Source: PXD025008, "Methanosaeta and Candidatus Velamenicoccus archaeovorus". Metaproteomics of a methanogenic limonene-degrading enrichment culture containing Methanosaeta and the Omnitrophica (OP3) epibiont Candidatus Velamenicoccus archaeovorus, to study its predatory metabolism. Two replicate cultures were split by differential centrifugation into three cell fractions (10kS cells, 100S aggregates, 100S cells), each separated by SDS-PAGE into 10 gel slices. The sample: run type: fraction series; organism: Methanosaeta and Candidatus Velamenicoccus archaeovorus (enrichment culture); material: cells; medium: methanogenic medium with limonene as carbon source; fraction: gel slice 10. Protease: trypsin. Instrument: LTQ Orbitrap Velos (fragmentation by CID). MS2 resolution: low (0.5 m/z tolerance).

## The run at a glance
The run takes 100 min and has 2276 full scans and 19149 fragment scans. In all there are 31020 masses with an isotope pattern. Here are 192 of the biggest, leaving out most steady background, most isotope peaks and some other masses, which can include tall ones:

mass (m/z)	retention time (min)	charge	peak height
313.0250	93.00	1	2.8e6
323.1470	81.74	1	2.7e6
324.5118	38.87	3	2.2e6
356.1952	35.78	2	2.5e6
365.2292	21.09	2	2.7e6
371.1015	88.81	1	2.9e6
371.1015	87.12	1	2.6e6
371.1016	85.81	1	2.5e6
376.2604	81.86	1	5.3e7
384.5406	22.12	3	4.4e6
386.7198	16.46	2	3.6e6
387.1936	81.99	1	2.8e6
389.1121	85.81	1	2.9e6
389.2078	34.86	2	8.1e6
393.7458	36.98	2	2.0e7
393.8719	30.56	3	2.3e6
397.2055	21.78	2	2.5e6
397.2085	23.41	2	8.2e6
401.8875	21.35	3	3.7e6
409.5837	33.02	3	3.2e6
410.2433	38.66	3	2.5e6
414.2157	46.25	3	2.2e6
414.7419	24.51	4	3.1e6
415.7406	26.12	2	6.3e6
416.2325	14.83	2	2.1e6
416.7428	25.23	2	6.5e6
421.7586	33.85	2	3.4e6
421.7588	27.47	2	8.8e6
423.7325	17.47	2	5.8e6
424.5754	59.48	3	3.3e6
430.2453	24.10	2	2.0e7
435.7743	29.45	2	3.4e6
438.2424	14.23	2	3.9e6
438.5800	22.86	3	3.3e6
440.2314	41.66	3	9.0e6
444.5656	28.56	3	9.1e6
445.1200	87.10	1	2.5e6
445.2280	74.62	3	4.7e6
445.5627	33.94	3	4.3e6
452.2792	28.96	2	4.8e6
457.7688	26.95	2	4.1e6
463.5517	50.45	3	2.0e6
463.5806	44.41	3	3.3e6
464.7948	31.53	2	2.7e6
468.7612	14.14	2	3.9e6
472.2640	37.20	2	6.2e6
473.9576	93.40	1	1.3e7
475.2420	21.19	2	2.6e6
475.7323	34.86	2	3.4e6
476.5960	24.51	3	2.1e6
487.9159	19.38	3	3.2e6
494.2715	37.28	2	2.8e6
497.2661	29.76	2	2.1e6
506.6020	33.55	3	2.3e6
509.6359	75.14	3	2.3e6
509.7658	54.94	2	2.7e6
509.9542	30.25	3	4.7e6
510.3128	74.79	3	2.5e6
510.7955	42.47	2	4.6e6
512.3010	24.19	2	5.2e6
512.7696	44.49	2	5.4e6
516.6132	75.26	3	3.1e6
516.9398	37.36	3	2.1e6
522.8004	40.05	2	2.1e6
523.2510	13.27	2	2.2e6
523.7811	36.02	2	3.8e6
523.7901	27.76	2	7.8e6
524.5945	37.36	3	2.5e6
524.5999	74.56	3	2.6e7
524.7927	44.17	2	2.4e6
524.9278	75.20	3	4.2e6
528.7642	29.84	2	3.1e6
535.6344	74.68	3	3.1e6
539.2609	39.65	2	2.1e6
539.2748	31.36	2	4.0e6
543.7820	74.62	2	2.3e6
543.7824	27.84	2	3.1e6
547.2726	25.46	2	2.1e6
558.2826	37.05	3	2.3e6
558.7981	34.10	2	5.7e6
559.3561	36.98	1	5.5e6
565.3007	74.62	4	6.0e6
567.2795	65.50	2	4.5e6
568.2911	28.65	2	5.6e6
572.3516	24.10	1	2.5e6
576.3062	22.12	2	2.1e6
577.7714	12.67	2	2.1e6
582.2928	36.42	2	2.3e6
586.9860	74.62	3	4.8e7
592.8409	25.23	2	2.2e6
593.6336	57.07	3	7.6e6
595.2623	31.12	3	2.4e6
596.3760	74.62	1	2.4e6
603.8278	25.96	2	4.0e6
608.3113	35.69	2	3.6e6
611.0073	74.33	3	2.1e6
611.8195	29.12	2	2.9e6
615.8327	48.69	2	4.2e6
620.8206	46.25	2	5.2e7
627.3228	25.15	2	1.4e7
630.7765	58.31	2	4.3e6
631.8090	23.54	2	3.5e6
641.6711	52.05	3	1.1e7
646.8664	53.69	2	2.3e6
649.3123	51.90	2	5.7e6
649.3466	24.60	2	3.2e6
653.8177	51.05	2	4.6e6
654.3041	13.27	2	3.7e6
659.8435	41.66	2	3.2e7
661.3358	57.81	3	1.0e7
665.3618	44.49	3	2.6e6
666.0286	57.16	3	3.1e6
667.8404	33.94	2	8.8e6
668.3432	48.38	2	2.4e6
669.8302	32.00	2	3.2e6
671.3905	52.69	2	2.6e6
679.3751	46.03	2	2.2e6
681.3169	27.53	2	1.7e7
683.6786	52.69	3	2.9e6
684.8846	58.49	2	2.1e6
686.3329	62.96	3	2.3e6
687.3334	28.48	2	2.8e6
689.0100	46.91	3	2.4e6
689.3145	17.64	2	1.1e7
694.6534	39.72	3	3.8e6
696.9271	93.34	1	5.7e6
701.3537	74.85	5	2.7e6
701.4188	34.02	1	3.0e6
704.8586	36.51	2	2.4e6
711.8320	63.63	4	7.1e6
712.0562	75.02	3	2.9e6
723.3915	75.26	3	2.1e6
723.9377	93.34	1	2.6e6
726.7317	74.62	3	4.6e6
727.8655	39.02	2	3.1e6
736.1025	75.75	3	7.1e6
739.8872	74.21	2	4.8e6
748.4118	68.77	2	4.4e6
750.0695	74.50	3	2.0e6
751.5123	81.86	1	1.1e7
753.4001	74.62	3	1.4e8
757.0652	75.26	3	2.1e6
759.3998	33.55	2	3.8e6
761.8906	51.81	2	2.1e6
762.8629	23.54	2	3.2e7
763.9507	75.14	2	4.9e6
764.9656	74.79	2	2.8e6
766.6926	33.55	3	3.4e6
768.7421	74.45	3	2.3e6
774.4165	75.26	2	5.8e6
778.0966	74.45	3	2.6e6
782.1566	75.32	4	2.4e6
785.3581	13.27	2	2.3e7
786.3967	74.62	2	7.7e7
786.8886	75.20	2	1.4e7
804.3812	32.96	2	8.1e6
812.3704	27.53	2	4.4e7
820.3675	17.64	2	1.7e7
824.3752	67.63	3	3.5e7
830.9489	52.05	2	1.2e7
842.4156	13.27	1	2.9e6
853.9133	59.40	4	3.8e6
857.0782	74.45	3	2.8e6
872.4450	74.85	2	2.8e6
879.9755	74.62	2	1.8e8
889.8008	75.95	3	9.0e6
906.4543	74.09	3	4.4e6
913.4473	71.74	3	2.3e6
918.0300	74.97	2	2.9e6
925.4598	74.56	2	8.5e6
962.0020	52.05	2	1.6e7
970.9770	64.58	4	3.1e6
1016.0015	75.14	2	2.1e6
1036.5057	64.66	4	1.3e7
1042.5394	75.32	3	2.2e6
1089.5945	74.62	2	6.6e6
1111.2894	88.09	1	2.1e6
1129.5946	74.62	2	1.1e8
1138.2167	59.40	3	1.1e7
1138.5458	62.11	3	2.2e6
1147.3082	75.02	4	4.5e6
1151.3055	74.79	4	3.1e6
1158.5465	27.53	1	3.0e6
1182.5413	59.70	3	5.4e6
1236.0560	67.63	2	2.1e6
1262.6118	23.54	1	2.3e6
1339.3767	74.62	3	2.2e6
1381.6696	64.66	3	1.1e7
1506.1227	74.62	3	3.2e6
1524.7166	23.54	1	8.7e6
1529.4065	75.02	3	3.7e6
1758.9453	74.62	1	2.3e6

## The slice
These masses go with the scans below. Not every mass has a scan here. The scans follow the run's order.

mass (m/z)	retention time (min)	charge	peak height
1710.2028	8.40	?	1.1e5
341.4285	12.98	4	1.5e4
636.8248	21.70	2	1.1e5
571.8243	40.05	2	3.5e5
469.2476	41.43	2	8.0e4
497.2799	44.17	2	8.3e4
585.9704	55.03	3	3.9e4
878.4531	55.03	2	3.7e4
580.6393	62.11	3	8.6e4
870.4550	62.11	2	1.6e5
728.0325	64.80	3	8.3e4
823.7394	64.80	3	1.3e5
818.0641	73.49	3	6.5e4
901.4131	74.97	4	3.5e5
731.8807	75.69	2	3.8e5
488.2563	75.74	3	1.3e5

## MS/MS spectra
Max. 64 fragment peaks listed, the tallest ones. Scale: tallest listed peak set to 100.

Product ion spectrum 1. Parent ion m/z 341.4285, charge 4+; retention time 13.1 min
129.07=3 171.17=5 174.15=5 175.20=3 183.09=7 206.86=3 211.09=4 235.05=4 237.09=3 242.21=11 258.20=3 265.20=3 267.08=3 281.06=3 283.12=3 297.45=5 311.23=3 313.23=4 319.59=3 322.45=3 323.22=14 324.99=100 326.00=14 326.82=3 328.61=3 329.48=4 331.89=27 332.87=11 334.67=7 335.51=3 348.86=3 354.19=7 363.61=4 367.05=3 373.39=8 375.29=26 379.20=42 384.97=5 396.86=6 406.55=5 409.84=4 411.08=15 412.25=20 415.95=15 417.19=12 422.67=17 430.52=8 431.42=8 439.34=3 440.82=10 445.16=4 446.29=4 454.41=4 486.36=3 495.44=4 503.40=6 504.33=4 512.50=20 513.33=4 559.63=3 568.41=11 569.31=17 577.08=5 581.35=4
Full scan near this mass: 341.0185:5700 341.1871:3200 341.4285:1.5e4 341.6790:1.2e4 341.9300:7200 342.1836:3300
Putative peptide: none found

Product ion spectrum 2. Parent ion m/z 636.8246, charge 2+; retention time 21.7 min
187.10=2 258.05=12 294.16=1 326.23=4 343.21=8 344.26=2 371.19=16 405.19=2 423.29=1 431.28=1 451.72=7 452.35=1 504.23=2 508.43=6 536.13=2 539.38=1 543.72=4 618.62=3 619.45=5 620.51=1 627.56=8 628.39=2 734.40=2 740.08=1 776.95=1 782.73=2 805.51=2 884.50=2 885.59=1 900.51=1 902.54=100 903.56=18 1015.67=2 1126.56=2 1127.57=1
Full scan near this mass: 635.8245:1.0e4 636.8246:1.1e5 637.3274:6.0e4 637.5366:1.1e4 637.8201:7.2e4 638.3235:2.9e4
Putative peptide: GEALPANTSEGVK
Match confidence: firm, 99%
Explained peaks:
y_9+: 902.54
y_9+ 13C: 903.56
b_4+: 371.19
b_3+: 258.05
a_4+: 343.21
parent-H2O++: 627.56
y_9++: 451.72
y_10++: 508.43
y_11++: 543.72
y_8+: 805.51
b_12+: 1126.56
y_9-H2O+: 884.50
b_2+: 187.10
b_12+ 13C: 1127.57

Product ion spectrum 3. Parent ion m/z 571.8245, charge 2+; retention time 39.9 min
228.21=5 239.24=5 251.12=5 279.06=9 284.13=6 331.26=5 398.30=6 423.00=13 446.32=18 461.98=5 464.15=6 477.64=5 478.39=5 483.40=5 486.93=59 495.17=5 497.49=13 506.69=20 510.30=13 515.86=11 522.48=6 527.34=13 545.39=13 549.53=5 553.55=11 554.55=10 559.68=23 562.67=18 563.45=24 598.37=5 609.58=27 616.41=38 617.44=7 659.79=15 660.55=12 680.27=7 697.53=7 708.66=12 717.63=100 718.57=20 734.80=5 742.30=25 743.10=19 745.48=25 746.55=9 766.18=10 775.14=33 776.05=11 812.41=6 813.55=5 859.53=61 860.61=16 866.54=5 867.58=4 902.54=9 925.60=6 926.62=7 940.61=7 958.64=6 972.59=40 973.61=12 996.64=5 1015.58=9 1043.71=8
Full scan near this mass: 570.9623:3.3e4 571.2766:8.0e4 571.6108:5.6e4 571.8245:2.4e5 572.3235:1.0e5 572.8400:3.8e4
Putative peptide: VAINEAVDLAK
Match confidence: firm, 99%
Explained peaks:
y_8+: 859.53
y_9++: 486.93
y_9+: 972.59
y_6+: 616.41
y_7+: 745.48
parent-H2O++: 562.67
y_4+: 446.32
y_8+ 13C: 860.61
y_5+: 545.39
b_5+: 527.34
b_5-NH3+: 510.30
y_9+ 13C: 973.61
y_7+ 13C: 746.55
y_10+: 1043.71
b_7+: 697.53
y_6+ 13C: 617.44
b_3+: 284.13
b_4+: 398.30
y_10++: 522.48
b_8+: 812.41
b_9+: 925.60
b_10+: 996.64
y_3+: 331.26

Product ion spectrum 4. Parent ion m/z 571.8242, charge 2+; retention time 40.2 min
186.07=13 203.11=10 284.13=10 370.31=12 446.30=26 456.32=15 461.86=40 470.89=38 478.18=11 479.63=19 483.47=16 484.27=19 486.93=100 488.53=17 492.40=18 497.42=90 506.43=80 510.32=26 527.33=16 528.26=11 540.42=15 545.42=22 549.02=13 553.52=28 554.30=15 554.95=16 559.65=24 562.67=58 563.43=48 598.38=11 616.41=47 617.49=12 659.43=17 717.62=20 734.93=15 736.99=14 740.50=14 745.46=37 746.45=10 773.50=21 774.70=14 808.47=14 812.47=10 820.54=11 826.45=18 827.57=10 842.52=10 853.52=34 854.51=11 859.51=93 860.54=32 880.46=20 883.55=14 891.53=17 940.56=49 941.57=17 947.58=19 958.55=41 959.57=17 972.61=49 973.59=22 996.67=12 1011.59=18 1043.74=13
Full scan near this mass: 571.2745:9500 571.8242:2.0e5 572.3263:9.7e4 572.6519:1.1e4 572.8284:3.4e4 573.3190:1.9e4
The same precursor as scan 3 and at about the same time. Recurring here: scan 3's y_4+, y_5+, y_6+, y_7+, y_8+, y_9+, y_9++ and y_10+.
Putative peptide: VAINEAVDLAK
Match confidence: firm, 99%
Explained peaks:
y_9++: 486.93
y_8+: 859.51
parent-H2O++: 562.67
y_9+: 972.61
y_6+: 616.41
y_7+: 745.46
y_8+ 13C: 860.54
y_4+: 446.30
b_5-NH3+: 510.32
y_9+ 13C: 973.59
y_5+: 545.42
b_5+: 527.33
y_10+: 1043.74
b_10+: 996.67
a_4+: 370.31
y_6+ 13C: 617.49
b_6+: 598.38
b_8+: 812.47
y_8-NH3+: 842.52
b_3+: 284.13
y_7+ 13C: 746.45

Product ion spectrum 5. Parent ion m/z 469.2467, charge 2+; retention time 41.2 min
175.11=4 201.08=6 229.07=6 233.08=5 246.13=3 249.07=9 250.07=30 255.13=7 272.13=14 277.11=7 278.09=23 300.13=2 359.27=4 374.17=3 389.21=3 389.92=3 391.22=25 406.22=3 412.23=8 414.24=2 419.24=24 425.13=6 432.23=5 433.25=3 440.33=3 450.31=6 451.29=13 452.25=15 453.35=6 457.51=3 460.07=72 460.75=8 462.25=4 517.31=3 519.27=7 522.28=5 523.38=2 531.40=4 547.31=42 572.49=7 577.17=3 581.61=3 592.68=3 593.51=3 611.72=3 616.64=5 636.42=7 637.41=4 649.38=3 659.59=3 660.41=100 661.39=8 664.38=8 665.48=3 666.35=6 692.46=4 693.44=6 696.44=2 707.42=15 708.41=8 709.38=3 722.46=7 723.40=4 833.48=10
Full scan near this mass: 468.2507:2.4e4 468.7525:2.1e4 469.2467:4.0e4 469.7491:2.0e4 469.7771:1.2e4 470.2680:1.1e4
Putative peptide: unassigned

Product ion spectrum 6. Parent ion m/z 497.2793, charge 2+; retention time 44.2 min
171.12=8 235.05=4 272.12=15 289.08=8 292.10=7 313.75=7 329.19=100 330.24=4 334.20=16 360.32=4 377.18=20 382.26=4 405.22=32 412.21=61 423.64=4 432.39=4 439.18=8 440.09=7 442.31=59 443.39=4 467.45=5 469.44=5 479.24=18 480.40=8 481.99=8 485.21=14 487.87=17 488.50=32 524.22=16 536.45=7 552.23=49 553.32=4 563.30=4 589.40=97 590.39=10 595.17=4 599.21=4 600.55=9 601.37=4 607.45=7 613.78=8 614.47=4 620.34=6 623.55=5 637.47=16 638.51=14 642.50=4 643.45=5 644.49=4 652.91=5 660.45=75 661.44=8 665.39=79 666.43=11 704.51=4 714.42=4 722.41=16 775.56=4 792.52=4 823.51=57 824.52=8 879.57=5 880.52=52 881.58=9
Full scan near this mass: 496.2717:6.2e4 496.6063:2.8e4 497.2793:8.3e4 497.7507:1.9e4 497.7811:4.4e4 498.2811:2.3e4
Putative peptide: IGYAFIGPR
Match confidence: firm, 99%
Explained peaks:
y_3+: 329.19
y_5+: 589.40
b_6+: 665.39
y_6+: 660.45
y_7++: 412.21
y_4+: 442.31
y_7+: 823.51
y_8+: 880.52
b_5+: 552.23
parent-H2O++: 488.50
b_4+: 405.22
b_3+: 334.20
b_7+: 722.41
y_2+: 272.12
b_6+ 13C: 666.43
y_5+ 13C: 590.39
y_8+ 13C: 881.58
b_2+: 171.12
y_6+ 13C: 661.44
y_7+ 13C: 824.52
y_6-NH3+: 643.45
y_4+ 13C: 443.39
b_5+ 13C: 553.32

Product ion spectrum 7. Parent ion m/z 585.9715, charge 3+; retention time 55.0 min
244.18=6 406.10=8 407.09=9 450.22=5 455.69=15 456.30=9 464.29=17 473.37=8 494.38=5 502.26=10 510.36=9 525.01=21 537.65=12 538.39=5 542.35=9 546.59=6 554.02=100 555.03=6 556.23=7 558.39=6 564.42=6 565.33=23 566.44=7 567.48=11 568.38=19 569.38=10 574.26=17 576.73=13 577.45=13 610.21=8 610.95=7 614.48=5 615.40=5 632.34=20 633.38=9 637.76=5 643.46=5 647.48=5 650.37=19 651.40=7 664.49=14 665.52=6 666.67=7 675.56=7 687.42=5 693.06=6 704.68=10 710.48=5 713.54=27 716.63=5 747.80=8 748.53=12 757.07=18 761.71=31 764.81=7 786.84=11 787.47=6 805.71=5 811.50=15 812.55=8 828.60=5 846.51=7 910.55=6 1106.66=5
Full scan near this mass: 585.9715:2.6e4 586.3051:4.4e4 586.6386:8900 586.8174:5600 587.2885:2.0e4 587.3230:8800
Putative peptide: SFNTSLPVVM(+15.99)VTGYPK
Match confidence: firm, 99%
Explained peaks:
y_10++: 554.02
y_14++: 761.71
y_5+: 565.33
b_6-H2O+: 632.34
b_6+: 650.37
b_14++: 757.07
y_4+: 464.29
y_7+: 811.50
y_8++: 455.69
y_6+: 664.49
y_13++: 704.68
y_7+ 13C: 812.55
b_9++: 473.37
b_6+ 13C: 651.40
b_13++: 675.56
b_8+: 846.51
y_5+ 13C: 566.44
y_2+: 244.18
y_8+: 910.55
y_6+ 13C: 665.52
y_10+: 1106.66
b_4+: 450.22
b_15++: 805.71

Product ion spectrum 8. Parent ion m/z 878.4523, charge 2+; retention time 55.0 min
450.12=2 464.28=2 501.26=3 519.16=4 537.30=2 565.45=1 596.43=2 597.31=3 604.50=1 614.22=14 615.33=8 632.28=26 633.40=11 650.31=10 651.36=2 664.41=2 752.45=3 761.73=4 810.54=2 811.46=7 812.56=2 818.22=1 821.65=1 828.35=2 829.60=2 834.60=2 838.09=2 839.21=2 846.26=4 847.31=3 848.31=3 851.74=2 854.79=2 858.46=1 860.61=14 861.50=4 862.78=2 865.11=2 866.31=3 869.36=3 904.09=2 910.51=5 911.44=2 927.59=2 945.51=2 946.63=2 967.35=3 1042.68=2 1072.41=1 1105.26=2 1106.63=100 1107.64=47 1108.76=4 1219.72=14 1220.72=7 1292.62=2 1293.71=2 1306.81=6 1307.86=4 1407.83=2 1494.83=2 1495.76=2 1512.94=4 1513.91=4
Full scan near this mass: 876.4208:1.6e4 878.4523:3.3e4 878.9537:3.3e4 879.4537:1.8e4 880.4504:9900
Same neutral mass as scan 7, at another charge and at about the same time. Recurring here: that scan's b_4+, b_6+, y_4+, y_6+, y_7+, y_8+ and y_10+.
Putative peptide: SFNTSLPVVM(+15.99)VTGYPK
Match confidence: firm, 99%
Explained peaks:
y_10+: 1106.63
y_10+ 13C: 1107.64
b_6-H2O+: 632.28
y_11+: 1219.72
b_6+: 650.31
y_7+: 811.46
y_11+ 13C: 1220.72
y_12+: 1306.81
y_8+: 910.51
b_5-H2O+: 519.16
y_12+ 13C: 1307.86
y_14-H2O++: 752.45
b_6+ 13C: 651.36
b_14-NH3+: 1495.76
b_5+: 537.30
y_4+: 464.28
b_4+: 450.12
y_6+: 664.41
b_9+: 945.51
y_7+ 13C: 812.56
y_8+ 13C: 911.44

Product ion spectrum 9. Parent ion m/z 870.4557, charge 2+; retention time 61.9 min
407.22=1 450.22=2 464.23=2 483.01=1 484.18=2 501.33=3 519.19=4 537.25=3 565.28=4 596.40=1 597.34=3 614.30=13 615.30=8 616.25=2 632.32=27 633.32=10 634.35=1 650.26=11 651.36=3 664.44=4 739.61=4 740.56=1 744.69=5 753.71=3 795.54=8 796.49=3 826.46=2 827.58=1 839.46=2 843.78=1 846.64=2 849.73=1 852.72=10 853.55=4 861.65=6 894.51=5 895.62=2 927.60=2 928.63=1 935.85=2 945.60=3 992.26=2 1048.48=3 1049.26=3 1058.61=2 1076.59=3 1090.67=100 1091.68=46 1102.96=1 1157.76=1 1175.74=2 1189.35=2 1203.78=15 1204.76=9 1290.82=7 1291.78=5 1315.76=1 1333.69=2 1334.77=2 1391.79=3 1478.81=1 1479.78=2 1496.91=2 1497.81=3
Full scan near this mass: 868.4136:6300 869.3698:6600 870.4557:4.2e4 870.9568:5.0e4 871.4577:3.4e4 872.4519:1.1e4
Against scan 8, this peptide measures about 15.99 Da lighter. The peaks in common include scan 8's b_5+, b_6+, b_9+ and y_6+. Moved by the same mass: that scan's y_7+ to 795.54, y_8+ to 894.51, y_10+ to 1090.67, y_11+ to 1203.78, y_12+ to 1290.82.
Putative peptide: SFNTSLPVVMVTGYPK
Match confidence: firm, 99%
Explained peaks:
y_10+: 1090.67
y_10+ 13C: 1091.68
b_6-H2O+: 632.32
y_11+: 1203.78
b_6+: 650.26
y_11+ 13C: 1204.76
y_7+: 795.54
y_12+: 1290.82
parent-H2O++: 861.65
y_12+ 13C: 1291.78
y_8+: 894.51
y_5+: 565.28
y_6+: 664.44
b_5-H2O+: 519.19
b_6+ 13C: 651.36
b_9+: 945.60
y_7+ 13C: 796.49
b_10+: 1076.59
y_13+: 1391.79
y_14++: 753.71
b_5+: 537.25
b_14+: 1496.91
y_8+ 13C: 895.62

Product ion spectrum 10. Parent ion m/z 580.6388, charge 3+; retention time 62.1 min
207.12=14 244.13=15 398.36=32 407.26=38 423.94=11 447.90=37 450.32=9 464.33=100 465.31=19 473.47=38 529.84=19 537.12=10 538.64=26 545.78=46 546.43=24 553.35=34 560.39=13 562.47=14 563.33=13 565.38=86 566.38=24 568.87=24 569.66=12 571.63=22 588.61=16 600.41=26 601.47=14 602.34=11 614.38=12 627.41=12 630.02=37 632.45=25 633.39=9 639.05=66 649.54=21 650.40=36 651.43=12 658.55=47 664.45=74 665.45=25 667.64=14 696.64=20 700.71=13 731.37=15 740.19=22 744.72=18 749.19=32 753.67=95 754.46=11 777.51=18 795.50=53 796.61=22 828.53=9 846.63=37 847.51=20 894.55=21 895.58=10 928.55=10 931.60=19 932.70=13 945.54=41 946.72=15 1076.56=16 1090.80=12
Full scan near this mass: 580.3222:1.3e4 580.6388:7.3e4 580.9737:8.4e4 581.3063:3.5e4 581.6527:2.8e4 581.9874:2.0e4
Same neutral mass as scan 9, in a different charge state and at about the same time. The peaks in common include scan 9's b_9+, b_10+, y_5+, y_6+, y_7+, y_8+, y_10+ and y_14++.
Putative peptide: SFNTSLPVVMVTGYPK
Match confidence: firm, 99%
Explained peaks:
y_4+: 464.33
y_14++: 753.67
y_5+: 565.38
y_6+: 664.45
b_12++: 639.05
y_7+: 795.50
b_13-H2O++: 658.55
y_10++: 545.78
b_9+: 945.54
y_3+: 407.26
b_9++: 473.47
b_12-H2O++: 630.02
b_8+: 846.63
y_8++: 447.90
b_6+: 650.40
b_14++: 749.19
y_7++: 398.36
y_6+ 13C: 665.45
b_6-H2O+: 632.45
y_5+ 13C: 566.38
y_7+ 13C: 796.61
y_8+: 894.55
b_8+ 13C: 847.51
y_13++: 696.64
y_4+ 13C: 465.31
b_10-H2O++: 529.84
y_7-H2O+: 777.51
b_10+: 1076.56
b_11++: 588.61
y_2+: 244.13
b_9+ 13C: 946.72
b_13++: 667.64
a_2+: 207.12
y_10+: 1090.80
b_6+ 13C: 651.43
b_8++: 423.94
y_8+ 13C: 895.58
b_4+: 450.32
b_8-H2O+: 828.53

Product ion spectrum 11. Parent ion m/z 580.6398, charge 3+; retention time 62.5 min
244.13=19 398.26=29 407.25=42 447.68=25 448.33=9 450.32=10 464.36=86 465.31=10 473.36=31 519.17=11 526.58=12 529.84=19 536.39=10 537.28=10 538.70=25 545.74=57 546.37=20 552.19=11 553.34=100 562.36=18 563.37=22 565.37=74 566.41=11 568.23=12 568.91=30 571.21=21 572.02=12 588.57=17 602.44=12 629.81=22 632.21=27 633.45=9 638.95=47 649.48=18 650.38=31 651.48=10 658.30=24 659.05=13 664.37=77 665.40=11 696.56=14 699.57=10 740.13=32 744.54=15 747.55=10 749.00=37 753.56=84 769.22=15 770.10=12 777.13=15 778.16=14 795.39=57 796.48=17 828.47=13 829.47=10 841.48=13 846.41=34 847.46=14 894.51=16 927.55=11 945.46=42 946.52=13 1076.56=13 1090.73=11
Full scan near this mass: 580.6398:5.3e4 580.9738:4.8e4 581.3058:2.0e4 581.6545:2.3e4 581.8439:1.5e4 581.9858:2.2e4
Same neutral mass as scan 9, at another charge. Shared peaks include scan 9's b_9+, b_10+, y_5+, y_6+, y_7+, y_8+, y_10+ and y_14++.
Putative peptide: SFNTSLPVVMVTGYPK
Match confidence: firm, 99%
Explained peaks:
y_4+ or b_9-H2O++: 464.36
y_14++: 753.56
y_6+: 664.37
y_5+: 565.37
y_10++: 545.74
y_7+: 795.39
b_12++: 638.95
y_3+: 407.25
b_9+: 945.46
b_14++: 749.00
b_8+: 846.41
b_14-H2O++: 740.13
b_6+: 650.38
b_9++: 473.36
y_7++: 398.26
b_10++: 538.70
y_8++: 447.68
b_12-H2O++: 629.81
y_2+: 244.13
b_10-H2O++: 529.84
b_11++: 588.57
y_7+ 13C: 796.48
y_8+: 894.51
y_13++: 696.56
b_8+ 13C: 847.46
b_9+ 13C: 946.52
b_8-H2O+: 828.47
b_10+: 1076.56
y_11++: 602.44
y_6+ 13C: 665.40
y_5+ 13C: 566.41
y_10+: 1090.73
b_6+ 13C: 651.48
b_4+: 450.32

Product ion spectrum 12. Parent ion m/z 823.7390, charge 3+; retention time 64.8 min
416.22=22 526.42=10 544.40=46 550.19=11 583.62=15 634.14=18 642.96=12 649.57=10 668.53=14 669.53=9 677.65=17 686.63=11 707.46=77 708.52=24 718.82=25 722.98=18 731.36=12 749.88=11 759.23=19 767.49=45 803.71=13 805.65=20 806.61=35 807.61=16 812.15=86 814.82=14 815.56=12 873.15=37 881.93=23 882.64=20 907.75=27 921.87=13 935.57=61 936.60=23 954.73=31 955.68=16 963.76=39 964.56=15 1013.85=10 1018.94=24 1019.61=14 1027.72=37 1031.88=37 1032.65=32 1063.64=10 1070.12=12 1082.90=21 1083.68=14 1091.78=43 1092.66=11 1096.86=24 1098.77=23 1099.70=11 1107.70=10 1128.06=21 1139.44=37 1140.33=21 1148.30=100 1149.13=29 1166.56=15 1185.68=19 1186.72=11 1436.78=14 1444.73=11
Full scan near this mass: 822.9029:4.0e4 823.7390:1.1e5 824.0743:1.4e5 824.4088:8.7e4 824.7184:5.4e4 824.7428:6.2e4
Putative peptide: QSDLVIHAGDFTSYDLYQQIR
Match confidence: firm, 99%
Explained peaks:
b_20++: 1148.30
y_5+: 707.46
y_7+: 935.57
y_4+: 544.40
b_19++: 1091.78
b_17++: 963.76
b_18++: 1027.72
b_16-H2O++: 873.15
b_17-H2O++: 954.73
y_15++: 907.75
y_5+ 13C: 708.52
y_7+ 13C: 936.60
b_16++: 881.93
y_3+ or a_4+: 416.22
y_9+: 1185.68
y_13++: 803.71
y_18++: 1070.12
b_12++: 642.96
y_9+ 13C: 1186.72
b_13++: 686.63
y_4-H2O+: 526.42
y_17++: 1013.85

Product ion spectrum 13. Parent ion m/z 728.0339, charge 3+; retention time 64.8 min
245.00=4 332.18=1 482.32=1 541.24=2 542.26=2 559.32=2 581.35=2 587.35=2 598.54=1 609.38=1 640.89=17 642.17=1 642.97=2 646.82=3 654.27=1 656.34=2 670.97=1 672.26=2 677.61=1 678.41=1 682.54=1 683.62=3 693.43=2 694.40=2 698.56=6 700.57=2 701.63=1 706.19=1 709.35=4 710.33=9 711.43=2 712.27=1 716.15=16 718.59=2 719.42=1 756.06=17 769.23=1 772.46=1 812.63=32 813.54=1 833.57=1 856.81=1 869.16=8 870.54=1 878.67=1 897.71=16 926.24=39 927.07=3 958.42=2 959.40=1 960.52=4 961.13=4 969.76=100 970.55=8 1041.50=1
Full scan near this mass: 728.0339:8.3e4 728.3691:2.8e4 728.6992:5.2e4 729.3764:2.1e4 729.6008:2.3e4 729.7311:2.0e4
Putative peptide: DESGGLIDTVTDREILSAYK
Match confidence: firm, 99%
Explained peaks:
y_18++: 969.76
y_17++: 926.24
y_14++: 812.63
y_18-H2O+++: 640.89
y_13++: 756.06
y_16++: 897.71
y_15++: 869.16
y_12++: 698.56
y_18-H2O++: 960.52
b_2+: 245.00
y_18+++: 646.82
b_6-H2O+: 541.24
b_6+: 559.32
b_7+: 672.26

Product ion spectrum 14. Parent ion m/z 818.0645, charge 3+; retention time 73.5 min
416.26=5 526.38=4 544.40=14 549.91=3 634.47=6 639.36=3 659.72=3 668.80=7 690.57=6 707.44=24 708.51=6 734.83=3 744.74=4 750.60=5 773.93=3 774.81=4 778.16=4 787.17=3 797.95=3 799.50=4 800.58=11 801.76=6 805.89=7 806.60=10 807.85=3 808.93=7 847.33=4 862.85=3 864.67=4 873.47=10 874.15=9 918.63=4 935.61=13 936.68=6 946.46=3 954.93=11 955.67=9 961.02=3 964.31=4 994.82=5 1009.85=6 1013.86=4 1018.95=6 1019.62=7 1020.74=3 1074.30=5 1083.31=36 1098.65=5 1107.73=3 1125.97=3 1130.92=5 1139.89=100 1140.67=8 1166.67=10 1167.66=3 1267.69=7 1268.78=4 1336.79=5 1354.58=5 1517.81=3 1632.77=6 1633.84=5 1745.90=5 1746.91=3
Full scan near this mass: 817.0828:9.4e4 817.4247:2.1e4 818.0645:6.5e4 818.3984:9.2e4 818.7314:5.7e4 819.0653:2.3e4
Relative to scan 12, the neutral mass is about 17.02 Da lighter. Recurring here: scan 12's y_4+, y_5+ and y_7+. Shifted by that mass, divided by the ion's charge: scan 12's b_12++ to 634.47, b_16++ to 873.47, b_17++ to 954.93, b_19++ to 1083.31, b_20++ to 1139.89.
Putative peptide: (-17.03)-QSDLVIHAGDFTSYDLYQQIR
Match confidence: firm, 99%
Explained peaks:
b_20++: 1139.89
b_19++: 1083.31
y_5+: 707.44
y_4+: 544.40
y_7+: 935.61
b_17++: 954.93
b_16++: 873.47
b_11+: 1166.67
b_10+: 1019.62
b_12+: 1267.69
b_12++: 634.47
y_7+ 13C: 936.68
b_15+: 1632.77
y_5+ 13C: 708.51
y_8+: 1098.65
b_15+ 13C: 1633.84
y_3+: 416.26
b_16+: 1745.90
b_13-H2O+: 1336.79
b_13+: 1354.58
y_7-NH3+: 918.63
b_12+ 13C: 1268.78
b_14+: 1517.81
b_6+: 639.36
b_10+ 13C: 1020.74
b_16+ 13C: 1746.91
y_8++: 549.91

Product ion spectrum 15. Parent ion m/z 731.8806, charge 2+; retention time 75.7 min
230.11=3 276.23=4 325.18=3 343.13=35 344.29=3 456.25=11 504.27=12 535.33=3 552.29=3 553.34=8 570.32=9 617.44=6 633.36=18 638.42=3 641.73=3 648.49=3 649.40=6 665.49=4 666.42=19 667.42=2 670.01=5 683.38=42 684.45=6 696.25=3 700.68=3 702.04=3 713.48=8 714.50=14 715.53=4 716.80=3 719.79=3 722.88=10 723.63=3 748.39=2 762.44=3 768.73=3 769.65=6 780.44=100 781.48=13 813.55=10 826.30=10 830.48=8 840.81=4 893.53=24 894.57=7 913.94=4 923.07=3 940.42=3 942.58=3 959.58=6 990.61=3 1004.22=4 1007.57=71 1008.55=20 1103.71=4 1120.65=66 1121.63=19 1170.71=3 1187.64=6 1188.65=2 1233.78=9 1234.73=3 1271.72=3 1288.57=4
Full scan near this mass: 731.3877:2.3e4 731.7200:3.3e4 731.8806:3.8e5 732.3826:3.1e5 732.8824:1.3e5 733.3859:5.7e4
Putative peptide: NDILNIFEDLTR
Match confidence: firm, 99%
Explained peaks:
y_6+: 780.44
y_8+: 1007.57
y_9+: 1120.65
b_6+: 683.38
b_3+: 343.13
y_7+: 893.53
y_8+ 13C: 1008.55
b_6-NH3+: 666.42
y_9+ 13C: 1121.63
y_5+: 633.36
y_6+ 13C: 781.48
y_4+: 504.27
b_4+: 456.25
parent-H2O++: 722.88
b_7-NH3+: 813.55
b_5+: 570.32
y_10+: 1233.78
b_5-NH3+: 553.34
b_7+: 830.48
y_7+ 13C: 894.57
b_10+: 1187.64
y_10++: 617.44
b_6+ 13C: 684.45
b_8+: 959.58
b_11+: 1288.57
b_6-H2O+: 665.49
y_2+: 276.23
y_9-NH3+: 1103.71
b_8-NH3+: 942.58
y_6-H2O+: 762.44
b_5-H2O+: 552.29
y_10+ 13C: 1234.73
y_8-NH3+: 990.61
b_10-NH3+: 1170.71
b_11-NH3+: 1271.72
b_2+: 230.11
b_3-H2O+: 325.18
b_10+ 13C: 1188.65
b_6-NH3+ 13C: 667.42

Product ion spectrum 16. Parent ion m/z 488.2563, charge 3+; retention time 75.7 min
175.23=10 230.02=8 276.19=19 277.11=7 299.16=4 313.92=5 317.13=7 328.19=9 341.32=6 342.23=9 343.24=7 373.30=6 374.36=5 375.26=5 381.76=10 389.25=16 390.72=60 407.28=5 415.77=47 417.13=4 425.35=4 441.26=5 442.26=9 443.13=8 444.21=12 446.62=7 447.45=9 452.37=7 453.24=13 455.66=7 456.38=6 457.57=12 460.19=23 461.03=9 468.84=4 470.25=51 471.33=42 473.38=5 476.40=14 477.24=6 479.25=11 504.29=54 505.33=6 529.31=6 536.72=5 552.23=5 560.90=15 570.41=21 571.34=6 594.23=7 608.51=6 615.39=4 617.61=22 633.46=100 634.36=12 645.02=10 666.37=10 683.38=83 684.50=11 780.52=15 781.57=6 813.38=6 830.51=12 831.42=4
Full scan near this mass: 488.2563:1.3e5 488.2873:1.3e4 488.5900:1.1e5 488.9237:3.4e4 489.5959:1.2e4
The same neutral mass as scan 15, in a different charge state and at about the same time. The peaks in common include scan 15's b_4+, b_5+, b_6+, b_7+, y_2+, y_5+, y_6+ and y_10++.
Putative peptide: NDILNIFEDLTR
Match confidence: firm, 99%
Explained peaks:
y_5+: 633.46
b_6+: 683.38
y_6++: 390.72
y_4+ or y_8++: 504.29
b_7++: 415.77
y_10++: 617.61
b_5+: 570.41
y_2+: 276.19
y_3+: 389.25
y_6+: 780.52
y_9++: 560.90
y_5+ 13C: 634.36
b_7+: 830.51
b_6+ 13C: 684.50
y_1+: 175.23
b_11++: 645.02
y_6-H2O++: 381.76
y_7++: 447.45
b_6++: 342.23
b_2+: 230.02
b_5+ 13C: 571.34
y_6+ 13C: 781.57
b_4+: 456.38
b_7+ 13C: 831.42
y_5-H2O+: 615.39

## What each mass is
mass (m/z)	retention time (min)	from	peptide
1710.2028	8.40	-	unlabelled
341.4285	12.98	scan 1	unlabelled
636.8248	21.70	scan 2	GEALPANTSEGVK
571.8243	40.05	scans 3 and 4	VAINEAVDLAK
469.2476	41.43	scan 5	unlabelled
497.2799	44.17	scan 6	IGYAFIGPR
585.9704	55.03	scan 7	SFNTSLPVVM(+15.99)VTGYPK
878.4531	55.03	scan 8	SFNTSLPVVM(+15.99)VTGYPK
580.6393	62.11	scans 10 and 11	SFNTSLPVVMVTGYPK
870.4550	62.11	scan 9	SFNTSLPVVMVTGYPK
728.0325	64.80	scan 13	DESGGLIDTVTDREILSAYK
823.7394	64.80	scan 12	QSDLVIHAGDFTSYDLYQQIR
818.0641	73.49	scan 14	(-17.03)-QSDLVIHAGDFTSYDLYQQIR
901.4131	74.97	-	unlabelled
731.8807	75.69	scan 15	NDILNIFEDLTR
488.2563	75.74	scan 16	NDILNIFEDLTR